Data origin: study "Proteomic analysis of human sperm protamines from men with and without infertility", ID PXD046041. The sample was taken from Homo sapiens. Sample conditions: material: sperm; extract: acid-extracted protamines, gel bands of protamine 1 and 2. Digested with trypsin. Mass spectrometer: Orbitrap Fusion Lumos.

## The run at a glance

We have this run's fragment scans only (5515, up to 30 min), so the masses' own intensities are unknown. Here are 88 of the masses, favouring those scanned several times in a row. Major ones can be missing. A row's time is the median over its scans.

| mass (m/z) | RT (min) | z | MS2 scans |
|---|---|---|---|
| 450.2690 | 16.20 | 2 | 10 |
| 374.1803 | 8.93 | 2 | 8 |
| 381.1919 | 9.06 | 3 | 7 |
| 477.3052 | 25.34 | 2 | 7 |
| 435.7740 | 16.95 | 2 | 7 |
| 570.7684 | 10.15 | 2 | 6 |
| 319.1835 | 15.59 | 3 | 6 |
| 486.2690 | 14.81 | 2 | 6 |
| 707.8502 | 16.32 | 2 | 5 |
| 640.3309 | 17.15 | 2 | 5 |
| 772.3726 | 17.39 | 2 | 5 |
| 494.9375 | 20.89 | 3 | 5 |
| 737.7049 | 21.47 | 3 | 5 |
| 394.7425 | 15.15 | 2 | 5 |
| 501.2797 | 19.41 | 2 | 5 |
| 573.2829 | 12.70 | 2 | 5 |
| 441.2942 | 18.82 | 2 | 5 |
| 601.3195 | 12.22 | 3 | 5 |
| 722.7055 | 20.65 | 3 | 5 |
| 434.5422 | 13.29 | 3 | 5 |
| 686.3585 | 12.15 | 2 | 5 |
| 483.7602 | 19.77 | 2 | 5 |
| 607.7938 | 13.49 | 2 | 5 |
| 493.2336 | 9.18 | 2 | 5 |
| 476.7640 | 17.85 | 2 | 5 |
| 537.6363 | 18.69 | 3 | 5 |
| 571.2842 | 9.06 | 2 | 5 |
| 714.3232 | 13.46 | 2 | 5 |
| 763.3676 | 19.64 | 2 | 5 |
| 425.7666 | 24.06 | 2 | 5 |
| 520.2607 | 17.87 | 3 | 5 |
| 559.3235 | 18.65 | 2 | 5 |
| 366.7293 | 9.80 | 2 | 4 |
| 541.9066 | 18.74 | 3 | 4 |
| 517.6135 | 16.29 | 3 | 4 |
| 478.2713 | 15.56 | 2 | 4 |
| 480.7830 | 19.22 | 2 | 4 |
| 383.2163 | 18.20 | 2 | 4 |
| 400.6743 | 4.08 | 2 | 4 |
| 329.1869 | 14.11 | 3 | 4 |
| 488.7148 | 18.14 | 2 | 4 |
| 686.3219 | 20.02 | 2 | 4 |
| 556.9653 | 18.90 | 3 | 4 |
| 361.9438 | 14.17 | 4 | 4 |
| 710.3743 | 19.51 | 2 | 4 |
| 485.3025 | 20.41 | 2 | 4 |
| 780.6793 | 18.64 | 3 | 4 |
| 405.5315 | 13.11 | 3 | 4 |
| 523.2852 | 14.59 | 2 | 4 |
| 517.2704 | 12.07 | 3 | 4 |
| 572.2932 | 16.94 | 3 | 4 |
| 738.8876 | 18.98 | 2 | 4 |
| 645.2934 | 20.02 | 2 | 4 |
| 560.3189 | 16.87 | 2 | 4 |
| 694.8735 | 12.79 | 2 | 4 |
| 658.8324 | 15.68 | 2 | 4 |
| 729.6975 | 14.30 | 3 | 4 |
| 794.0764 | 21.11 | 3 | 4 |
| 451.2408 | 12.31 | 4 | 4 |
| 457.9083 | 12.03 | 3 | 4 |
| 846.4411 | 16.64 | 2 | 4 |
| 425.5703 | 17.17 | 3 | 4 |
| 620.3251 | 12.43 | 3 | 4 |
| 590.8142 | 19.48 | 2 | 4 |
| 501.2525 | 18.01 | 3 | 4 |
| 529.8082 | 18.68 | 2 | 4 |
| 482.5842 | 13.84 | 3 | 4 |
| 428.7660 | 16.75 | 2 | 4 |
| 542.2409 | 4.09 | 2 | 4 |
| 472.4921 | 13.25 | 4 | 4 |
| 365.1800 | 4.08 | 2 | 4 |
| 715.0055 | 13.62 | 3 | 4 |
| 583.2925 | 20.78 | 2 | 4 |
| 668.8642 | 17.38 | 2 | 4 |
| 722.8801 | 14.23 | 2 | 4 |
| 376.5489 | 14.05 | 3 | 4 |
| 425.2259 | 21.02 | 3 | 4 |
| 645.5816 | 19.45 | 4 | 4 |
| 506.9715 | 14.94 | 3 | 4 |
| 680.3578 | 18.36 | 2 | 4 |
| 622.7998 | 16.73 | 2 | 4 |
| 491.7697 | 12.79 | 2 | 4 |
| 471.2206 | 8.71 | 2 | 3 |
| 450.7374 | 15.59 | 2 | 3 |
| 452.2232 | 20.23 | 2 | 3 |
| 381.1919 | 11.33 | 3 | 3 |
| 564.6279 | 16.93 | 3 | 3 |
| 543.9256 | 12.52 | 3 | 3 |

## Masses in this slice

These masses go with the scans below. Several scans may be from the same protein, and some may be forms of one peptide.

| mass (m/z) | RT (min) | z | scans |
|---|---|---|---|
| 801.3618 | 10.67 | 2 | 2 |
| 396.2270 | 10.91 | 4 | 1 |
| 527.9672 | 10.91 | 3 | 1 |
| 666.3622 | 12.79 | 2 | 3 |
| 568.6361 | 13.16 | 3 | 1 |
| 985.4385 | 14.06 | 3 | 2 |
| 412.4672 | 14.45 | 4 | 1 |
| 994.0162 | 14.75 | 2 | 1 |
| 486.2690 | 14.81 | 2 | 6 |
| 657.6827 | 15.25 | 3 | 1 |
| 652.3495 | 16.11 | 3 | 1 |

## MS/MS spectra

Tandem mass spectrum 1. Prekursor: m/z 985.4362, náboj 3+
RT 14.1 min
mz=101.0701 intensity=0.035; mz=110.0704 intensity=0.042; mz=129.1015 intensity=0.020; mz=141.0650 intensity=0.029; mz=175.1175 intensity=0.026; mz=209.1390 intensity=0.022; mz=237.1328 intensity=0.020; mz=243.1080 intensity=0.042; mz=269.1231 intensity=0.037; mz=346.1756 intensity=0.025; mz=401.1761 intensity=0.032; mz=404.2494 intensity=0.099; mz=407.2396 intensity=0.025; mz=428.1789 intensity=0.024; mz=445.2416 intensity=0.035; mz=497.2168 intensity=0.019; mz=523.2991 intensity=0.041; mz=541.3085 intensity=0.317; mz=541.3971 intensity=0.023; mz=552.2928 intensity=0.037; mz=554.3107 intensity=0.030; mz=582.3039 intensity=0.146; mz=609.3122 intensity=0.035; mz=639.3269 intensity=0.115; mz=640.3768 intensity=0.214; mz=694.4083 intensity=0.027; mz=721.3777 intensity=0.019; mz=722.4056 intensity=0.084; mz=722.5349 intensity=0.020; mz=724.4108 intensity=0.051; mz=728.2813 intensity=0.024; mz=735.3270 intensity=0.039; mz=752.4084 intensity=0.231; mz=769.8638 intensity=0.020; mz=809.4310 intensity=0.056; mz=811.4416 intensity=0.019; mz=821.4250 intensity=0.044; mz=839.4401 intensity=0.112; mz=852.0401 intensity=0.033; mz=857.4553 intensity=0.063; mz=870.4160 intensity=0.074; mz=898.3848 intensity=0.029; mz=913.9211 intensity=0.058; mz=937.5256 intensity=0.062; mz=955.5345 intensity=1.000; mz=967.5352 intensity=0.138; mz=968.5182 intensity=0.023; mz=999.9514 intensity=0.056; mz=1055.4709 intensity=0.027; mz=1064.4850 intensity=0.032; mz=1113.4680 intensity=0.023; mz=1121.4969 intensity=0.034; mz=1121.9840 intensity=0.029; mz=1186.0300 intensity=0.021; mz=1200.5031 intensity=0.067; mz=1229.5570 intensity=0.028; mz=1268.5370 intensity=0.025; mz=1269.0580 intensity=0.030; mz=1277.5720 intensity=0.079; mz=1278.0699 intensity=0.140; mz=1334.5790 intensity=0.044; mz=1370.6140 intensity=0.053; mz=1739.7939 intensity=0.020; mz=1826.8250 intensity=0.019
Marked peaks:
101.0701  immonium Q
141.0650  b2-H2O+
175.1175  y1+
269.1231  b3-H2O+
401.1761  b4+
735.3270  y6+
769.8638  y14-NH3++
870.4160  y16++
898.3848  y7+
913.9211  y17++
999.9514  y19++
1055.4709  y20-NH3++
1113.4680  y9+
1121.4969  y21++
1200.5031  y10+
1268.5370  y24-H2O++
1269.0580  y24-NH3++
1277.5720  y24++
1278.0699  y24++ M+1
1334.5790  y25++
1370.6140  y12+
1739.7939  y16+
1826.8250  y17+
Call: GTQNPSQDQGN[+0.9840]SPSGKGISSQYSNTEER
Conf.: probable
Also possible: none

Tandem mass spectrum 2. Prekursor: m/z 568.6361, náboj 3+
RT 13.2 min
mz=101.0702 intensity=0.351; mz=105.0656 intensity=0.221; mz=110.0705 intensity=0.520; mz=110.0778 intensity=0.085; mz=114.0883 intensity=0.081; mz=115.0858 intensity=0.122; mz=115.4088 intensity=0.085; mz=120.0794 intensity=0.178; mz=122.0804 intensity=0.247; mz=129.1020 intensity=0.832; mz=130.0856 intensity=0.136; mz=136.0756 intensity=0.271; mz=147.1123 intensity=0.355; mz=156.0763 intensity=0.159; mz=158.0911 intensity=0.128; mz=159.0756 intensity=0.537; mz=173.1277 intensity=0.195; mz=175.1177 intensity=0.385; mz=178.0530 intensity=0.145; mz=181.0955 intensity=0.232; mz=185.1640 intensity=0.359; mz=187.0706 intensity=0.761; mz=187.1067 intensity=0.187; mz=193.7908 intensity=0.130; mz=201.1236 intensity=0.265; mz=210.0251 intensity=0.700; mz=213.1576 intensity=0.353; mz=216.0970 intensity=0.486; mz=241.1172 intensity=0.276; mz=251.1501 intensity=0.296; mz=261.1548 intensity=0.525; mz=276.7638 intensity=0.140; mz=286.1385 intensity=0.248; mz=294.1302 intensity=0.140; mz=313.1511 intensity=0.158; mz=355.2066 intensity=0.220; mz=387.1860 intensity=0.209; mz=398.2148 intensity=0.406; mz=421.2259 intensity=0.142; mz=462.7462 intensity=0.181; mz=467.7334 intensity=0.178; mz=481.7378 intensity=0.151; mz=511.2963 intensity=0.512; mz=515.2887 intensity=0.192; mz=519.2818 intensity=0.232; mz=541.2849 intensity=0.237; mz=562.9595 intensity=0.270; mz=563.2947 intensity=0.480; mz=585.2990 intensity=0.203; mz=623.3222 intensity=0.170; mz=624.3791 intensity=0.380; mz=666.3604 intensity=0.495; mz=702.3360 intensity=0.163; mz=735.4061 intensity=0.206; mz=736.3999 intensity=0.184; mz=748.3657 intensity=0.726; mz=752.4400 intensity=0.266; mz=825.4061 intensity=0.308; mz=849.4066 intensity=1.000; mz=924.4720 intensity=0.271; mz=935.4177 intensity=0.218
Marked peaks:
101.0702  immonium Q
110.0705  immonium H
129.1020  y1-H2O+
130.0856  y1-NH3+
147.1123  y1+
261.1548  y2+
398.2148  y3+
511.2963  y4+
541.2849  y10++
562.9595  parent-NH3+++
563.2947  parent-NH3+++ M+1
623.3222  b5+
624.3791  y5+
666.3604  y12++
735.4061  y6-NH3+
752.4400  y6+
Call: SQ[+0.9840]RHLGGSQQLLHNK
Conf.: probable
Also possible: none

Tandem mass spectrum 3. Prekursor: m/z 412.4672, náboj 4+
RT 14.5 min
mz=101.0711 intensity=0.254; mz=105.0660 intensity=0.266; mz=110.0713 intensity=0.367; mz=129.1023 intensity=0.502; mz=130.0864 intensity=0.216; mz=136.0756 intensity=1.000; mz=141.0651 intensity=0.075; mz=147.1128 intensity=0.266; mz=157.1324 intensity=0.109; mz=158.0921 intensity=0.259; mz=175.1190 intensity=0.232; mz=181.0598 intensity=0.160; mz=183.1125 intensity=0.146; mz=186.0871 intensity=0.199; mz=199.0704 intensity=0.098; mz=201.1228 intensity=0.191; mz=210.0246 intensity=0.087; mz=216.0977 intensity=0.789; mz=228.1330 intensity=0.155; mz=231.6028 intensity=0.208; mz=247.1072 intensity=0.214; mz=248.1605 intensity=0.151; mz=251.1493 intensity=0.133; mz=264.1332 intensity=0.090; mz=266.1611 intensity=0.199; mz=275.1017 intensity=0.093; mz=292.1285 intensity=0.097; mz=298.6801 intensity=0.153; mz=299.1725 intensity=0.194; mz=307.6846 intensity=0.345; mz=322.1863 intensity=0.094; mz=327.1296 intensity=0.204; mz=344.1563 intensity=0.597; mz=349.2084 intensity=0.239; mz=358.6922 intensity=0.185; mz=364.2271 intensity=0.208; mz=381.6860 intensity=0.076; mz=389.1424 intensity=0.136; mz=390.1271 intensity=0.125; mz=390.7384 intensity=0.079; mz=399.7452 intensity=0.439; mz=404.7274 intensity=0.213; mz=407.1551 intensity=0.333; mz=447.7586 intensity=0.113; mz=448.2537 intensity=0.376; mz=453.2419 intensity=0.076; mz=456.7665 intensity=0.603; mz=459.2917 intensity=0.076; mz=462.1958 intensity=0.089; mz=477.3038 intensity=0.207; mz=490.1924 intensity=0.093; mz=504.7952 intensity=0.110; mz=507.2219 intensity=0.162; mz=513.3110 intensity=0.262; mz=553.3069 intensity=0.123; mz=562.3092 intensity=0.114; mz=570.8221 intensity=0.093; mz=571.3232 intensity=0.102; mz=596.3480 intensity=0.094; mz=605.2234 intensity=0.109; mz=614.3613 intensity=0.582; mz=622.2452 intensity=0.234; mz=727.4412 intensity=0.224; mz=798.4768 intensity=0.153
Marked peaks:
101.0711  immonium Q
110.0713  immonium H
129.1023  y1-H2O+
130.0864  y1-NH3+
136.0756  immonium Y
147.1128  y1+
158.0921  internal NA-CO
186.0871  internal NA
199.0704  b2-NH3+
216.0977  b2+
228.1330  internal LN
248.1605  y2+
251.1493  internal LH
264.1332  internal QY-CO
266.1611  internal HK
292.1285  internal QY
298.6801  y5-H2O++
299.1725  y5-NH3++
307.6846  y5++
322.1863  internal ALH
327.1296  b3-NH3+
344.1563  b3+
349.2084  y3+
358.6922  y12++++
364.2271  y6++
390.7384  y7-H2O++
399.7452  y7++
407.1551  internal QYD
447.7586  y8-H2O++
448.2537  y8-NH3++
456.7665  y8++
459.2917  y4-H2O+
477.3038  y4+
490.1924  b4-NH3+
504.7952  y9-NH3++
507.2219  b4+
513.3110  y9++
562.3092  y10-NH3++
570.8221  y10++
571.3232  y10++ M+1
596.3480  y5-H2O+
605.2234  b5-NH3+
614.3613  y5+
622.2452  b5+
727.4412  y6+
798.4768  y7+
Call: SQQYDLNALHKTTK
Conf.: confident
Also possible: none

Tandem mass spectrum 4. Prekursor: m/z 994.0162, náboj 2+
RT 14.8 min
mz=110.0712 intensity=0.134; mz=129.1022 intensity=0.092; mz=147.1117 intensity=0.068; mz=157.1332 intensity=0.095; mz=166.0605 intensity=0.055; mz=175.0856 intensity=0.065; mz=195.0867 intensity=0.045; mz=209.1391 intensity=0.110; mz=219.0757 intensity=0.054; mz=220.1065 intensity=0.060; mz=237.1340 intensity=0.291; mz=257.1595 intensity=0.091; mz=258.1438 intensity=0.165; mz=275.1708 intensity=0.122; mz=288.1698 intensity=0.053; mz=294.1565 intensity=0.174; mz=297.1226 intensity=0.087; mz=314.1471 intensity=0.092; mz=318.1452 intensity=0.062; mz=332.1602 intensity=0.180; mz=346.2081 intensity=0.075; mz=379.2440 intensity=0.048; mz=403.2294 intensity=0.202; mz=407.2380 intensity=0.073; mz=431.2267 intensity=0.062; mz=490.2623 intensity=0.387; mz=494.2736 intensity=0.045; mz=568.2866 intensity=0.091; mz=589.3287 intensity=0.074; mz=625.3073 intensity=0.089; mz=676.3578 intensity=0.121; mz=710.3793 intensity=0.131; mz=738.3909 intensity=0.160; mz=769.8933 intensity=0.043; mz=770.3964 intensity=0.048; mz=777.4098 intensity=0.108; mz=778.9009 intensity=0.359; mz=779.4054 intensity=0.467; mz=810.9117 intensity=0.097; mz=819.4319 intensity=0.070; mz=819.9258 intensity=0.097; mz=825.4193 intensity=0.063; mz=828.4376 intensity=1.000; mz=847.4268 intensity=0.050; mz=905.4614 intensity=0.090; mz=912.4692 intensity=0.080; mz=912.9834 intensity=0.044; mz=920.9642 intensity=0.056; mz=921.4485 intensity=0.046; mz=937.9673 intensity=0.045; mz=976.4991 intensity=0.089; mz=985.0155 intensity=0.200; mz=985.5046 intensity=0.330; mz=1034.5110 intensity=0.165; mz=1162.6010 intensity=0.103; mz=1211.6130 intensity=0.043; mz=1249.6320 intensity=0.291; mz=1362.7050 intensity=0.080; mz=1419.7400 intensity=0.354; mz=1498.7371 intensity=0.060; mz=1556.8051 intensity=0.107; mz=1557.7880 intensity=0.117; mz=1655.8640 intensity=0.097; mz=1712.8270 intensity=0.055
Marked peaks:
110.0712  immonium H
129.1022  y1-H2O+
147.1117  y1+
195.0867  internal HG
209.1391  internal VH-CO
237.1340  internal VH
257.1595  y2-H2O+
258.1438  y2-NH3+
275.1708  y2+
294.1565  internal VHG
314.1471  b2-H2O+
318.1452  internal W[+31.9898]V
332.1602  b2+
346.2081  y3+
403.2294  y4+
407.2380  internal VHGL
431.2267  b3+
490.2623  y5+
568.2866  b4+
589.3287  y6+
625.3073  b5+
676.3578  y7+
710.3793  y14++
738.3909  b6+
769.8933  y15-H2O++
770.3964  y15-NH3++
777.4098  y8+
778.9009  y15++
779.4054  y15++ M+1
819.4319  y16-H2O++
819.9258  y16-NH3++
825.4193  b7+
828.4376  y16++
905.4614  y9+
920.9642  b17++
985.0155  parent-H2O++
985.5046  parent-NH3++
1034.5110  y10+
1162.6010  y11+
1249.6320  y12+
1362.7050  y13+
1419.7400  y14+
1556.8051  y15+
1655.8640  y16+
Call: LW[+31.9898]VHGLSKEQTSVSGAQK
Conf.: probable
Also possible: none

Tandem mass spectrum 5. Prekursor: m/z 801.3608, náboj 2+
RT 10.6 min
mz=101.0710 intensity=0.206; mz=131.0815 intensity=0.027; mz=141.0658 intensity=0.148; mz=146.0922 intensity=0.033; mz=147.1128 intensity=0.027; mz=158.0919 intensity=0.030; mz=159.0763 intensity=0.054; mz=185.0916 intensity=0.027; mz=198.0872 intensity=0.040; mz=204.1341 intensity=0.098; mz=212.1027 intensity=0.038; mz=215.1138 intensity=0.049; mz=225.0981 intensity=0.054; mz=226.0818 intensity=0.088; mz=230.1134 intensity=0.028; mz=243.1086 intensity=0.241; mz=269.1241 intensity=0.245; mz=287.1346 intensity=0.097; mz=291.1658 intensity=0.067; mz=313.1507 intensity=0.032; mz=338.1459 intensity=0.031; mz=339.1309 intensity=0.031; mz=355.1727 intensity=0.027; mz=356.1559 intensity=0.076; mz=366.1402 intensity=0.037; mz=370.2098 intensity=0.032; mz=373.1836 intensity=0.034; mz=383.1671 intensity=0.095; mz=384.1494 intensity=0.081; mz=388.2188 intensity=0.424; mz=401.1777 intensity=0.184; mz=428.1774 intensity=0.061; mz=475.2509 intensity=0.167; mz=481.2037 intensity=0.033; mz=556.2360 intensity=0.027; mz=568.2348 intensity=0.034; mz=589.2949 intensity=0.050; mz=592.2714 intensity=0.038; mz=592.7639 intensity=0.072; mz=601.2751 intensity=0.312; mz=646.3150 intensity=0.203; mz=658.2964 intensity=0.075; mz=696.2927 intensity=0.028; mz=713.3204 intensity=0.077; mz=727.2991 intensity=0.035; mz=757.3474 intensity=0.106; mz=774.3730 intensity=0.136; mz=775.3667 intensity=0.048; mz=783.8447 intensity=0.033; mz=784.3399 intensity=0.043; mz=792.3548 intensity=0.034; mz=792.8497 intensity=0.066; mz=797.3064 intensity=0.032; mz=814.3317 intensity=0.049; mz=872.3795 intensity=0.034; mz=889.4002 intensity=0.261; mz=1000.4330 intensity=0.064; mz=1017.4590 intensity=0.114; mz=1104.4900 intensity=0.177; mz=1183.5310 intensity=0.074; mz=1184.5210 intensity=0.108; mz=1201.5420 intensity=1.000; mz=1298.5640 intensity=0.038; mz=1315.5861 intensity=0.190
Relative to scan 1, this peptide measures about 1352.58 Da lighter. Recurring here: that scan's b4+. Shifted by that mass, divided by the ion's charge: that scan's y24++ to 601.2751 (y12++ here), y25++ to 658.2964 (y13++ here).
Marked peaks:
101.0710  immonium Q
131.0815  a2+
141.0658  b2-H2O+
147.1128  y1+
159.0763  b2+
185.0916  internal PS
204.1341  y2+
212.1027  internal NP
215.1138  internal QN-CO
230.1134  internal TQ
243.1086  internal QN
269.1241  b3-H2O+
287.1346  b3+
291.1658  y3+
313.1507  internal PSQ
356.1559  internal GNSP
370.2098  y4-H2O+
373.1836  a4+
383.1671  b4-H2O+
384.1494  b4-NH3+
388.2188  y4+
401.1777  b4+
428.1774  internal PSQD
475.2509  y5+
481.2037  b5-NH3+
556.2360  internal PSQDQ
568.2348  b6-NH3+
589.2949  y6+
592.2714  y12-H2O++
592.7639  y12-NH3++
601.2751  y12++
646.3150  y7+
658.2964  y13++
696.2927  b7-NH3+
713.3204  b7+
757.3474  y8-NH3+
774.3730  y8+
792.3548  parent-H2O++
792.8497  parent-NH3++
872.3795  y9-NH3+
889.4002  y9+
1000.4330  y10-NH3+
1017.4590  y10+
1104.4900  y11+
1183.5310  y12-H2O+
1184.5210  y12-NH3+
1201.5420  y12+
1298.5640  y13-NH3+
1315.5861  y13+
Call: GTQNPSQDQGNSPSGK
Conf.: confident
Also possible: none

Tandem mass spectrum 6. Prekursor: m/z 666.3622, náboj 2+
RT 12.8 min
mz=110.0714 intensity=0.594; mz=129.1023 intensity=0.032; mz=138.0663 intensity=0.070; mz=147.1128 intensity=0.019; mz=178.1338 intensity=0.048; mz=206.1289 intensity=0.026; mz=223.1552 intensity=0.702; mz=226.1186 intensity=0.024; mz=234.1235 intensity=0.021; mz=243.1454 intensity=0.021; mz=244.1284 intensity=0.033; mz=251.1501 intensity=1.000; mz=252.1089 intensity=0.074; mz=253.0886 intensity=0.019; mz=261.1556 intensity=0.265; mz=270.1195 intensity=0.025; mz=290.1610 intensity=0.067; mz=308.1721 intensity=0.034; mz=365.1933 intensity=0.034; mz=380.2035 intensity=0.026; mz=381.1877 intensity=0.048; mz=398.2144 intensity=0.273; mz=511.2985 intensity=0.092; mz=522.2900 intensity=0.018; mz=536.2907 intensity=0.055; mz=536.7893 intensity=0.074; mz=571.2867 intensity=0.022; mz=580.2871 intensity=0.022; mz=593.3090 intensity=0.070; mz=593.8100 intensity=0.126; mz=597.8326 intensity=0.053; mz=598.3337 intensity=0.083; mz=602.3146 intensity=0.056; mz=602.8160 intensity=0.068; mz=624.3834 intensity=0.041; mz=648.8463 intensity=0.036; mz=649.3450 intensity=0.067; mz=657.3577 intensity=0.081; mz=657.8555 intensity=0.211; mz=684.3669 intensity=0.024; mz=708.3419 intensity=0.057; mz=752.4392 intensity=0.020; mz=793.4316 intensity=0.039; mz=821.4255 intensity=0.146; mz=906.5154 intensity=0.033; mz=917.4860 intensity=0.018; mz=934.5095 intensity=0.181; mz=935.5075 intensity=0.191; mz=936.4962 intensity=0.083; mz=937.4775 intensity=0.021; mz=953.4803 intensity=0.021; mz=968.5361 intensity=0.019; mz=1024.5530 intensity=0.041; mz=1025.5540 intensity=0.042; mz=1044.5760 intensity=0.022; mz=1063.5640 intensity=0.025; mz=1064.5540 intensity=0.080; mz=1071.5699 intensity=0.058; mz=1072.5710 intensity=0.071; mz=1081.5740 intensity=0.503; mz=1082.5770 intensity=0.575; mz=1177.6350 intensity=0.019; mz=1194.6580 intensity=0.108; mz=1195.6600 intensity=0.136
Compared with scan 2, the neutral mass is about 372.18 Da lighter. Shared peaks include scan 2's y1+, y2+, y3+, y4+, y5+ and y6+. Moved by the same mass: that scan's b5+ to 251.1501 (b2+ here).
Marked peaks:
110.0714  immonium H
129.1023  y1-H2O+
147.1128  y1+
223.1552  a2+
243.1454  y2-H2O+
244.1284  y2-NH3+
251.1501  b2+
252.1089  internal HN
261.1556  y2+
290.1610  b3-H2O+
308.1721  b3+
365.1933  b4+
380.2035  y3-H2O+
381.1877  y3-NH3+
398.2144  y3+
511.2985  y4+
536.2907  b10++
580.2871  b6+
593.3090  b11++
597.8326  y11++
624.3834  y5+
657.3577  parent-H2O++
657.8555  parent-NH3++
708.3419  b7+
752.4392  y6+
793.4316  a8+
821.4255  b8+
906.5154  a9+
917.4860  b9-NH3+
934.5095  b9+
935.5075  b9+ M+1
1024.5530  y9+
1025.5540  y9+ M+1
1063.5640  y10-H2O+
1064.5540  y10-NH3+
1071.5699  b10+
1072.5710  b10+ M+1
1081.5740  y10+
1082.5770  y10+ M+1
1177.6350  y11-NH3+
1194.6580  y11+
1195.6600  y11+ M+1
Call: HLGGSQQLLHNK
Conf.: confident
Also possible: none

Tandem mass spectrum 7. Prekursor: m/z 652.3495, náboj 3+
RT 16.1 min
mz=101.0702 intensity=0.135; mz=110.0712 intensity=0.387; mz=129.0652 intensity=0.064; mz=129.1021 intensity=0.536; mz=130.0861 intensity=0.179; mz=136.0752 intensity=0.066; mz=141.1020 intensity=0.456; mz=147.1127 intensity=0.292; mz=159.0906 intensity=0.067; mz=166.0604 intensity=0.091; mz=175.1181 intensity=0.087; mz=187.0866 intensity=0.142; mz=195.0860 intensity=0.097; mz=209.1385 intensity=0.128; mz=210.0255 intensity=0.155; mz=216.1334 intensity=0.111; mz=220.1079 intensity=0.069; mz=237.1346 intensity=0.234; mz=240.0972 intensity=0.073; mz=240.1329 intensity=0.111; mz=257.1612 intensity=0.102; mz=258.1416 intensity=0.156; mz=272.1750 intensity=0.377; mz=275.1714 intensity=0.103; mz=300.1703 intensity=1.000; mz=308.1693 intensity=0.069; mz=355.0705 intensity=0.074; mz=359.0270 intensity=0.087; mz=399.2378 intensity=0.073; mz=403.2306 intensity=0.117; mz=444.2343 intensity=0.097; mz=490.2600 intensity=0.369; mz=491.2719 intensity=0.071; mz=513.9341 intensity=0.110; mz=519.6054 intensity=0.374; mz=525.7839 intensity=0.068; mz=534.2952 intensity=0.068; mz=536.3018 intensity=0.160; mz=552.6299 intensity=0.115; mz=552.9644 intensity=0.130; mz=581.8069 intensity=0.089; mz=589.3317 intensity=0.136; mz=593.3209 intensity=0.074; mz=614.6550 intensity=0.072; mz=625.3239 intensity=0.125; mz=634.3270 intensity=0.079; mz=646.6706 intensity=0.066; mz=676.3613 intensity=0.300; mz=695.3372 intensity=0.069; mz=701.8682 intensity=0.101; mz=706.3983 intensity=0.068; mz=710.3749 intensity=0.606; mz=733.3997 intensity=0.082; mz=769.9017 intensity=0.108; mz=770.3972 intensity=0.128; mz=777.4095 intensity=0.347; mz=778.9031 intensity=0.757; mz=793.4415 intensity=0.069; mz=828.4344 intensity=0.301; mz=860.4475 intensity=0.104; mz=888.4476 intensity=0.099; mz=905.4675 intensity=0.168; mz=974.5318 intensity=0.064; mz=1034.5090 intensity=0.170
Compared with scan 4, the neutral mass is about 31.99 Da lighter. Recurring here: that scan's y6+, y7+, y8+, y9+, y10+, y14++, y15++ and y16++. Moved by the same mass: that scan's b2+ to 300.1703, b3+ to 399.2378, b4+ to 536.3018, b5+ to 593.3209, b6+ to 706.3983.
Marked peaks:
101.0702  immonium Q
110.0712  immonium H
129.0652  internal GA
129.1021  y1-H2O+
130.0861  y1-NH3+
147.1127  y1+
159.0906  immonium W
195.0860  internal HG
209.1385  internal VH-CO
216.1334  internal SK
237.1346  internal VH
257.1612  y2-H2O+
258.1416  y2-NH3+
272.1750  a2+
275.1714  y2+
300.1703  b2+
308.1693  internal HGL
399.2378  b3+
403.2306  y4+
444.2343  y9-H2O++
490.2600  y5+
519.6054  y15+++
525.7839  b9++
536.3018  b4+
552.6299  y16+++
552.9644  y16+++ M+1
581.8069  y11++
589.3317  y6+
593.3209  b5+
614.6550  y17+++
625.3239  y12++
646.6706  parent-NH3+++
676.3613  y7+
701.8682  y14-NH3++
706.3983  b6+
710.3749  y14++
733.3997  b13++
769.9017  y15-H2O++
770.3972  y15-NH3++
777.4095  y8+
778.9031  y15++
793.4415  b7+
828.4344  y16++
888.4476  y9-NH3+
905.4675  y9+
1034.5090  y10+
Call: LWVHGLSKEQTSVSGAQK
Conf.: confident
Also possible: none

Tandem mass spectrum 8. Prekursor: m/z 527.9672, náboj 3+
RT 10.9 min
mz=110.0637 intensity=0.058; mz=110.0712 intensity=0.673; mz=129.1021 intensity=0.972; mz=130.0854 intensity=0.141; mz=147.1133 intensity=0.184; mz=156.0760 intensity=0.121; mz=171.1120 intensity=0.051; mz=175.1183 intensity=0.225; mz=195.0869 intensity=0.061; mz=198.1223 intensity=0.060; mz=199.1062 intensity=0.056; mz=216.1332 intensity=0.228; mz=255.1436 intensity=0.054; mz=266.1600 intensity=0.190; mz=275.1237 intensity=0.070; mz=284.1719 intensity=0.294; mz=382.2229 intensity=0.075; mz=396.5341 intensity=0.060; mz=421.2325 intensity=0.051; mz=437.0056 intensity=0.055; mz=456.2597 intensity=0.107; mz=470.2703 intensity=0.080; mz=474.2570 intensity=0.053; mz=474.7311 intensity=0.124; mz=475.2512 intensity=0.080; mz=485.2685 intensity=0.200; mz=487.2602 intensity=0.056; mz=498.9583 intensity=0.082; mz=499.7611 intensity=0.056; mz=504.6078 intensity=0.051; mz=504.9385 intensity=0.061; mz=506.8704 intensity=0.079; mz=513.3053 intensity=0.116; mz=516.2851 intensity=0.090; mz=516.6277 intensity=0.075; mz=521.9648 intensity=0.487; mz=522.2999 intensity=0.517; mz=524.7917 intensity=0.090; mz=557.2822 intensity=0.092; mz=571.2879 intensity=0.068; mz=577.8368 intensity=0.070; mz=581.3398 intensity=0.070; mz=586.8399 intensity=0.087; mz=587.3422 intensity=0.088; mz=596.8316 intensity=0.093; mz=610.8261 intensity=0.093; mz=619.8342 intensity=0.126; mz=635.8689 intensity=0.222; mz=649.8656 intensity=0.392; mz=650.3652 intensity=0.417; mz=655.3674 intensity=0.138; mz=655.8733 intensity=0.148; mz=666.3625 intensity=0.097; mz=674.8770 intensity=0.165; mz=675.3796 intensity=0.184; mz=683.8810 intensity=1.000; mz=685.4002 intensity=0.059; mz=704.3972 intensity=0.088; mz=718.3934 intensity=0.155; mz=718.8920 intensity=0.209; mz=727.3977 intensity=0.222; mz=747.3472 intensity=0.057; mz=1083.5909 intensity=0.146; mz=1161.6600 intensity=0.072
Marked peaks:
110.0712  immonium H
129.1021  y1-H2O+
130.0854  y1-NH3+
147.1133  y1+
195.0869  internal GH
198.1223  b2-H2O+
199.1062  b2-NH3+
216.1332  b2+
255.1436  b3-H2O+
266.1600  y2-H2O+
275.1237  internal HH
284.1719  y2+
421.2325  y3+
456.2597  y11+++
475.2512  b8++
498.9583  y12+++
513.3053  y8++
516.2851  b9-NH3++
521.9648  parent-H2O+++
522.2999  parent-NH3+++
524.7917  b9++
557.2822  b5+
581.3398  b10++
586.8399  y9++
587.3422  y9++ M+1
649.8656  b11++
650.3652  b11++ M+1
655.3674  y10++
655.8733  y10++ M+1
675.3796  y11-NH3++
683.8810  y11++
718.3934  b12++
718.8920  b12++ M+1
1161.6600  b10+
Call: SKGHFHRVVIHHK
Conf.: confident
Also possible: none

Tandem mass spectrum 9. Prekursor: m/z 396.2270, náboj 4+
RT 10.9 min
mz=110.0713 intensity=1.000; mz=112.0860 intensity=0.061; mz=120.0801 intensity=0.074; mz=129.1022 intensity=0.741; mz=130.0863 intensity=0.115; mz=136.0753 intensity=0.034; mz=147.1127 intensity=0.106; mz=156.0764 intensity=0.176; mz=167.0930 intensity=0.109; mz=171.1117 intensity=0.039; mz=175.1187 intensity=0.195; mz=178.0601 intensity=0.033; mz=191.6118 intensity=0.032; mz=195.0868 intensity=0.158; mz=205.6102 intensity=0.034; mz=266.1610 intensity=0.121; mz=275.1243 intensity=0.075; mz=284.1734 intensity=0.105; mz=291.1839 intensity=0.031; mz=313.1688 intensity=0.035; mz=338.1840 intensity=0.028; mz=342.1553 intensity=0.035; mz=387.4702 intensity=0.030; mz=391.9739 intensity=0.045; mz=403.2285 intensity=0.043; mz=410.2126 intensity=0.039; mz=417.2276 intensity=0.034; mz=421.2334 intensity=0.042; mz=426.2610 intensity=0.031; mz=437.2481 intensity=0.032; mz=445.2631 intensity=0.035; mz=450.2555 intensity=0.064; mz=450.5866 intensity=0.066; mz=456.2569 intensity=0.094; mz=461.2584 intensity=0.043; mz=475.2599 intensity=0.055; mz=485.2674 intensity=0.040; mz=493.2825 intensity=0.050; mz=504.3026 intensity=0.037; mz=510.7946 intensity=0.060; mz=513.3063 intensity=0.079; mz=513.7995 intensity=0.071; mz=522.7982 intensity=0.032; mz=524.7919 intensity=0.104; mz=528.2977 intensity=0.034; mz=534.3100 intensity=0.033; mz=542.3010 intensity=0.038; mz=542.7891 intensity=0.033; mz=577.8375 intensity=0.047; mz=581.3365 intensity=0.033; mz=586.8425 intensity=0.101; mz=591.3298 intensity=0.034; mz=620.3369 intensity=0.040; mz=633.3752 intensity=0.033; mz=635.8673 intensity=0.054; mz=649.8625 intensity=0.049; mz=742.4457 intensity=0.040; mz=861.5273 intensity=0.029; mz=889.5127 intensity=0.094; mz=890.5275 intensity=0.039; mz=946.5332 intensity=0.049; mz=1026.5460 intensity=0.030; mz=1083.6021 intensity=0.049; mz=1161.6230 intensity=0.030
The same neutral mass as scan 8, at another charge and at about the same time. Shared peaks include scan 8's b10++, b11++, y1+, y2+, y3+, y8++, y9++ and y11+++.
Marked peaks:
110.0713  immonium H
112.0860  immonium R-NH3
120.0801  immonium F
129.1022  y1-H2O+
130.0863  y1-NH3+
147.1127  y1+
167.0930  internal GH-CO
195.0868  internal GH
205.6102  b4++
266.1610  y2-H2O+
275.1243  internal HH
284.1734  y2+
342.1553  internal GHF
391.9739  parent-NH3++++
410.2126  b4+
421.2334  y3+
437.2481  y10+++
456.2569  y11+++
475.2599  b8++
513.3063  y8++
524.7919  b9++
534.3100  y4+
581.3365  b10++
586.8425  y9++
633.3752  y5+
649.8625  b11++
Call: SKGHFHRVVIHHK
Conf.: confident
Also possible: none

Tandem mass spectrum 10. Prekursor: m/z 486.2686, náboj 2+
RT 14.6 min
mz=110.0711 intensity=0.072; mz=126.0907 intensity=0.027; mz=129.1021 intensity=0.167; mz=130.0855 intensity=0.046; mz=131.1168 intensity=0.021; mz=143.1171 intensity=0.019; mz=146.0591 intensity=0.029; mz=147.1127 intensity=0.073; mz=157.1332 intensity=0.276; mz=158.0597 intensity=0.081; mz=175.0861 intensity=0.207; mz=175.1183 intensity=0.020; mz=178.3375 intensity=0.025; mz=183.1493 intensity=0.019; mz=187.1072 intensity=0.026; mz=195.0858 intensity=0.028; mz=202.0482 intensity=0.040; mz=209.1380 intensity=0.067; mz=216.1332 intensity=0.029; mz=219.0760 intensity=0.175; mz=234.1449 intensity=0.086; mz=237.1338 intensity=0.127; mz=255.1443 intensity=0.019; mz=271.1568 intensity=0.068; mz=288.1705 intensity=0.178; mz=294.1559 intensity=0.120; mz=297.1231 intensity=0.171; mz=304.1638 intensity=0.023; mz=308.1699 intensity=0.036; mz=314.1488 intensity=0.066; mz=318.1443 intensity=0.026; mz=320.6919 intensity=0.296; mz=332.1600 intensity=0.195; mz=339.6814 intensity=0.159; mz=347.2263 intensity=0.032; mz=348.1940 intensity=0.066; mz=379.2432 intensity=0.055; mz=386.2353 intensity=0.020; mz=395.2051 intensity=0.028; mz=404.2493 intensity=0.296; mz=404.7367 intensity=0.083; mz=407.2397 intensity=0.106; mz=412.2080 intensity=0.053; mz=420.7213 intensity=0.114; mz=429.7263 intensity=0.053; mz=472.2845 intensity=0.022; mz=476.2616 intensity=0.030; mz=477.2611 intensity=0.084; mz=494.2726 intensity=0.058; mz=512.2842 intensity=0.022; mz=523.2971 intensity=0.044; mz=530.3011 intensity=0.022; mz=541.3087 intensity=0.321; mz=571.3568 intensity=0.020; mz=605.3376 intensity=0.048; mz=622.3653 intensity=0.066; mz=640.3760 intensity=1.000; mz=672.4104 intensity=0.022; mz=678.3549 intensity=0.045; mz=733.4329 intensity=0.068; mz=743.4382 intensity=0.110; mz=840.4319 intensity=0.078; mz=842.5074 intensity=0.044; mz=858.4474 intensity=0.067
Relative to scan 4, this peptide measures about 1015.50 Da lighter. The peaks in common include scan 4's b2+ and y1+. Shifted by that mass, divided by the ion's charge: scan 4's y14+ to 404.2493 (y4+ here), y15+ to 541.3087 (y5+ here), y15++ to 271.1568 (y5++ here), y16+ to 640.3760 (y6+ here), y16++ to 320.6919 (y6++ here).
Marked peaks:
110.0711  immonium H
129.1021  y1-H2O+
130.0855  y1-NH3+
147.1127  y1+
195.0858  internal HG
209.1380  internal VH-CO
216.1332  y2-H2O+
234.1449  y2+
237.1338  internal VH
271.1568  y5++
294.1559  internal VHG
304.1638  a2+
308.1699  internal HGL
314.1488  b2-H2O+
318.1443  internal W[+31.9898]V
320.6919  y6++
332.1600  b2+
347.2263  y3+
386.2353  y4-H2O+
395.2051  internal HGLS
404.2493  y4+
407.2397  internal VHGL
420.7213  y7-H2O++
429.7263  y7++
477.2611  parent-H2O++
523.2971  y5-H2O+
541.3087  y5+
622.3653  y6-H2O+
640.3760  y6+
840.4319  y7-H2O+
858.4474  y7+
Call: LW[+31.9898]VHGLSK
Conf.: probable
Also possible: none

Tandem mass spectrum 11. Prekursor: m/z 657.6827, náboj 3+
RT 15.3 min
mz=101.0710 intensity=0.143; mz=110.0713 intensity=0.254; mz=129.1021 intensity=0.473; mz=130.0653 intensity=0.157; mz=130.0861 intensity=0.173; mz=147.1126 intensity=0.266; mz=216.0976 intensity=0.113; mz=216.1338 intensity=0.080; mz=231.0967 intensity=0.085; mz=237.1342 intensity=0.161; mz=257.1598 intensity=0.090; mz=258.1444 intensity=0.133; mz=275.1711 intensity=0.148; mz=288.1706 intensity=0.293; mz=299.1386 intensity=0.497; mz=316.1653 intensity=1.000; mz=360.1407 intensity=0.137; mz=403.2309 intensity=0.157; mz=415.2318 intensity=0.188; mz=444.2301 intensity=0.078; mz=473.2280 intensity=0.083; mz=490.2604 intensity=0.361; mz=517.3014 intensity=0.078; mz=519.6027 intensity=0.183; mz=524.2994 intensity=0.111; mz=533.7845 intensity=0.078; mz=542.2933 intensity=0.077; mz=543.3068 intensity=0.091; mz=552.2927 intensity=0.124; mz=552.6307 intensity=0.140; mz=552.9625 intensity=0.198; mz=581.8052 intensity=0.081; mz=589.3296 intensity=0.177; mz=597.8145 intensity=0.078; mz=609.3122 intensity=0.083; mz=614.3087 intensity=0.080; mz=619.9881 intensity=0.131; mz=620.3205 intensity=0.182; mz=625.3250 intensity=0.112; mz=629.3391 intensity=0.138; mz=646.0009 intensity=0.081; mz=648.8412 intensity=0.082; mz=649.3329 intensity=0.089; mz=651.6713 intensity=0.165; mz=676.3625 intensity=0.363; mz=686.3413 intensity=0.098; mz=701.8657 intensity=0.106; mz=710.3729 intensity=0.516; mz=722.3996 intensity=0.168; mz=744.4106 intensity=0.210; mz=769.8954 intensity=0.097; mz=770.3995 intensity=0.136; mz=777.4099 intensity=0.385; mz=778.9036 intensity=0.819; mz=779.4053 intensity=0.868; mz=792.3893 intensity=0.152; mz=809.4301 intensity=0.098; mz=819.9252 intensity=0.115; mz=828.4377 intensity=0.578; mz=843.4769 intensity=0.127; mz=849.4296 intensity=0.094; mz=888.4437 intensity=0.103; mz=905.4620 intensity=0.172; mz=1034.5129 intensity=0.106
Compared with scan 7, the neutral mass is about 16.00 Da heavier. Shared peaks include scan 7's y10+, y11++, y12++, y14++, y15++, y15+++, y16++ and y16+++. Moved by the same mass: that scan's b2+ to 316.1653, b3+ to 415.2318, b4+ to 552.2927, b5+ to 609.3122, b6+ to 722.3996.
Marked peaks:
101.0710  immonium Q
110.0713  immonium H
129.1021  y1-H2O+
130.0861  y1-NH3+
147.1126  y1+
216.0976  internal SGA
216.1338  internal SK
237.1342  internal VH
257.1598  y2-H2O+
258.1444  y2-NH3+
275.1711  y2+
288.1706  a2+
316.1653  b2+
403.2309  y4+
415.2318  b3+
444.2301  y9-H2O++
490.2604  y5+
519.6027  y15+++
524.2994  a4+
533.7845  b9++
552.2927  b4+
552.6307  y16+++
552.9625  y16+++ M+1
581.8052  y11++
589.3296  y6+
597.8145  b10++
609.3122  b5+
619.9881  y17+++
620.3205  y17+++ M+1
625.3250  y12++
651.6713  parent-H2O+++
676.3625  y7+
701.8657  y14-NH3++
710.3729  y14++
722.3996  b6+
769.8954  y15-H2O++
770.3995  y15-NH3++
777.4099  y8+
778.9036  y15++
779.4053  y15++ M+1
809.4301  b7+
819.9252  y16-NH3++
828.4377  y16++
888.4437  y9-NH3+
905.4620  y9+
1034.5129  y10+
Call: LW[+15.9949]VHGLSKEQTSVSGAQK
Conf.: likely
Also possible: none

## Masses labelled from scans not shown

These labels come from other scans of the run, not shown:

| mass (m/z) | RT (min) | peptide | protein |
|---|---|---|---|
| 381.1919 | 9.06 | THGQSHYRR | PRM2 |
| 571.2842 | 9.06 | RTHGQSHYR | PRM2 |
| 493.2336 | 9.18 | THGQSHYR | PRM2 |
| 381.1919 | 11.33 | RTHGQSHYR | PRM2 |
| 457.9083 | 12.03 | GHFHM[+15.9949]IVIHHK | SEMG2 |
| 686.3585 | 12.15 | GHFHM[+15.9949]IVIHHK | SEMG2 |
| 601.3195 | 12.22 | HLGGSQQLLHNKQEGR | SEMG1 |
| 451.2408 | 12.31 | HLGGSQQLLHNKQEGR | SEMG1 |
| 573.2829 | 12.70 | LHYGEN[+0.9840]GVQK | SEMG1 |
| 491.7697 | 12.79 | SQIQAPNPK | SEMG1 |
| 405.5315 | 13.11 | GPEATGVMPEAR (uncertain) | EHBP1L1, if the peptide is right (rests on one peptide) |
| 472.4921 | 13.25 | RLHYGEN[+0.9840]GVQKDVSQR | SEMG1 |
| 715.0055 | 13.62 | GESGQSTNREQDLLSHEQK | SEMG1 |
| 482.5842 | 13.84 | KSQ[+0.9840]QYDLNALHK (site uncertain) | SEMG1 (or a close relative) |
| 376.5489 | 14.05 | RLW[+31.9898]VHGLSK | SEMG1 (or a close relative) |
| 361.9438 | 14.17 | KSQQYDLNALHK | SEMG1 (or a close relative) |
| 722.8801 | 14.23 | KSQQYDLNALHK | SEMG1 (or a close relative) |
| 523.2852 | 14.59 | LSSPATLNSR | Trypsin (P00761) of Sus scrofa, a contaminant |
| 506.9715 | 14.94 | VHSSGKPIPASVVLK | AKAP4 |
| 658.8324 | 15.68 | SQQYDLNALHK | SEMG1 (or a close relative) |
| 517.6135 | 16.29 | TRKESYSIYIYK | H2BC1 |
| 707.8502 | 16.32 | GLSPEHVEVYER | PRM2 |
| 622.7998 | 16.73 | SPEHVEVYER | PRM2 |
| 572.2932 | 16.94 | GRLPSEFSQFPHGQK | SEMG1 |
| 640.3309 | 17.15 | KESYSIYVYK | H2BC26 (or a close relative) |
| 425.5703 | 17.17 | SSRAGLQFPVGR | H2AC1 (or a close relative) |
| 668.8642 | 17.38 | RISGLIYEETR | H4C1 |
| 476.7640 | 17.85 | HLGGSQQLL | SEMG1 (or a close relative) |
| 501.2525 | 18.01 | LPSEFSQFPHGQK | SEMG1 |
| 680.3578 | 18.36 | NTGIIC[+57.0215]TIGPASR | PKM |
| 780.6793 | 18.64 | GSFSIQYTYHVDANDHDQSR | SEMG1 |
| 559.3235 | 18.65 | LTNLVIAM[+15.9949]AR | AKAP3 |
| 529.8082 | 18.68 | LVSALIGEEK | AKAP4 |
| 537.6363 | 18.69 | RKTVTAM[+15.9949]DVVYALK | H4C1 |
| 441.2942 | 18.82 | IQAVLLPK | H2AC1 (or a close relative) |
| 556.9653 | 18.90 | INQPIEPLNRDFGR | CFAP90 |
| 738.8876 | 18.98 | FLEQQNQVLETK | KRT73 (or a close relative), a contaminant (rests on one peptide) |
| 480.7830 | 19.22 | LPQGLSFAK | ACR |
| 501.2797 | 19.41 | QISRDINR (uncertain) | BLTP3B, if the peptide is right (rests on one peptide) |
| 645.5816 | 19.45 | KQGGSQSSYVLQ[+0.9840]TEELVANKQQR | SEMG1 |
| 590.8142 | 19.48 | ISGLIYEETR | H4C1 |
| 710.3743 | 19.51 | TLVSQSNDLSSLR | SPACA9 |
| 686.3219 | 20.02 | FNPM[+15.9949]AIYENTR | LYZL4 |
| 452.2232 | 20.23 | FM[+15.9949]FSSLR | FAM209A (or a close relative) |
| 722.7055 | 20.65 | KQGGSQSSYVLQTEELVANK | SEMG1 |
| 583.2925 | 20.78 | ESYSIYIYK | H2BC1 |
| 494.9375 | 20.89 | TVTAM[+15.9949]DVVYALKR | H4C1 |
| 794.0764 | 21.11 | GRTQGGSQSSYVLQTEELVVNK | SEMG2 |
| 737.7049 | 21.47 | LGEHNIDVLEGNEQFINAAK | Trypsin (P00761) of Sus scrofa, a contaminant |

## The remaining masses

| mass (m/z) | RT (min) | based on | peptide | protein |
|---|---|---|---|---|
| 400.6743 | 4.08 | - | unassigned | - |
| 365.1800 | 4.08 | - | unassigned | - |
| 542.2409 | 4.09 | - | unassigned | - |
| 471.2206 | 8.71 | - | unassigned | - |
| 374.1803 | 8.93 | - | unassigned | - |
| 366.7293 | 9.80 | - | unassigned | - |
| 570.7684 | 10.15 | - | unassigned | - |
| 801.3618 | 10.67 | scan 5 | GTQNPSQDQGNSPSGK | SEMG1 (or a close relative) |
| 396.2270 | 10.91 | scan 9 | SKGHFHRVVIHHK | SEMG1 |
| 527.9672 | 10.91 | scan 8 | SKGHFHRVVIHHK | SEMG1 |
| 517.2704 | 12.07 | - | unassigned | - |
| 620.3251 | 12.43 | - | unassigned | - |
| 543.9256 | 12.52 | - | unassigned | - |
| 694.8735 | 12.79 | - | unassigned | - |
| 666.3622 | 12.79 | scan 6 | HLGGSQQLLHNK | SEMG1 |
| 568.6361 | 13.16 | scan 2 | SQ[+0.9840]RHLGGSQQLLHNK | SEMG1 |
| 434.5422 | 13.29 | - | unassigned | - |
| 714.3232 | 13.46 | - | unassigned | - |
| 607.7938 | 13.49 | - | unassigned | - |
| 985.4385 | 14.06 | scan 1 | GTQNPSQDQGN[+0.9840]SPSGKGISSQYSNTEER | SEMG1 |
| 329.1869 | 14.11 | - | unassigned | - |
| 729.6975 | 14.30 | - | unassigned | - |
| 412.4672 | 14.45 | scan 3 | SQQYDLNALHKTTK | SEMG1 |
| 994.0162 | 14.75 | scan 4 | LW[+31.9898]VHGLSKEQTSVSGAQK | SEMG1 |
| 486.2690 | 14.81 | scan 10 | LW[+31.9898]VHGLSK | SEMG1 (or a close relative) |
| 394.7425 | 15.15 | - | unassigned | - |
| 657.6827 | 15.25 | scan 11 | LW[+15.9949]VHGLSKEQTSVSGAQK (uncertain) | SEMG1, if the peptide is right |
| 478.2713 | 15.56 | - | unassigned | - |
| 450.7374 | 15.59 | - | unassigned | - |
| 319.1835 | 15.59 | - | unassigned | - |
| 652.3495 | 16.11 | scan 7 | LWVHGLSKEQTSVSGAQK | SEMG1 |
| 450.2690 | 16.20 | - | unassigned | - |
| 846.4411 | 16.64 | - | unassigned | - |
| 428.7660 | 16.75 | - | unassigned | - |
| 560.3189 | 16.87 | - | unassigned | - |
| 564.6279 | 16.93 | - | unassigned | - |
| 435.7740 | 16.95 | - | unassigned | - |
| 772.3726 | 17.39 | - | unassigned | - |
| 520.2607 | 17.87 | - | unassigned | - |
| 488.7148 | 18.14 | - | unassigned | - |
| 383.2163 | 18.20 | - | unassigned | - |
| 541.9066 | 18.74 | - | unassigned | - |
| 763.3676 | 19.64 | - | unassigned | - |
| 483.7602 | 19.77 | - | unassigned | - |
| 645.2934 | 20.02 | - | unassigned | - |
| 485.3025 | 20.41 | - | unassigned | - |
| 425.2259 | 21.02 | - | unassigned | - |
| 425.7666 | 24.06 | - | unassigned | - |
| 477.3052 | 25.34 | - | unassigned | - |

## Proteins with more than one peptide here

- Scans 1, 2, 3, 4, 5, 6, 7, 8, 9 and 10: 8 peptides of Semenogelin-1 (SEMG1, P04279). These scans cover residues 82-110, 119-131 and 138-183 of its 462 residues. 2 of the peptides could also come from a close relative. Scan 11 may belong here too.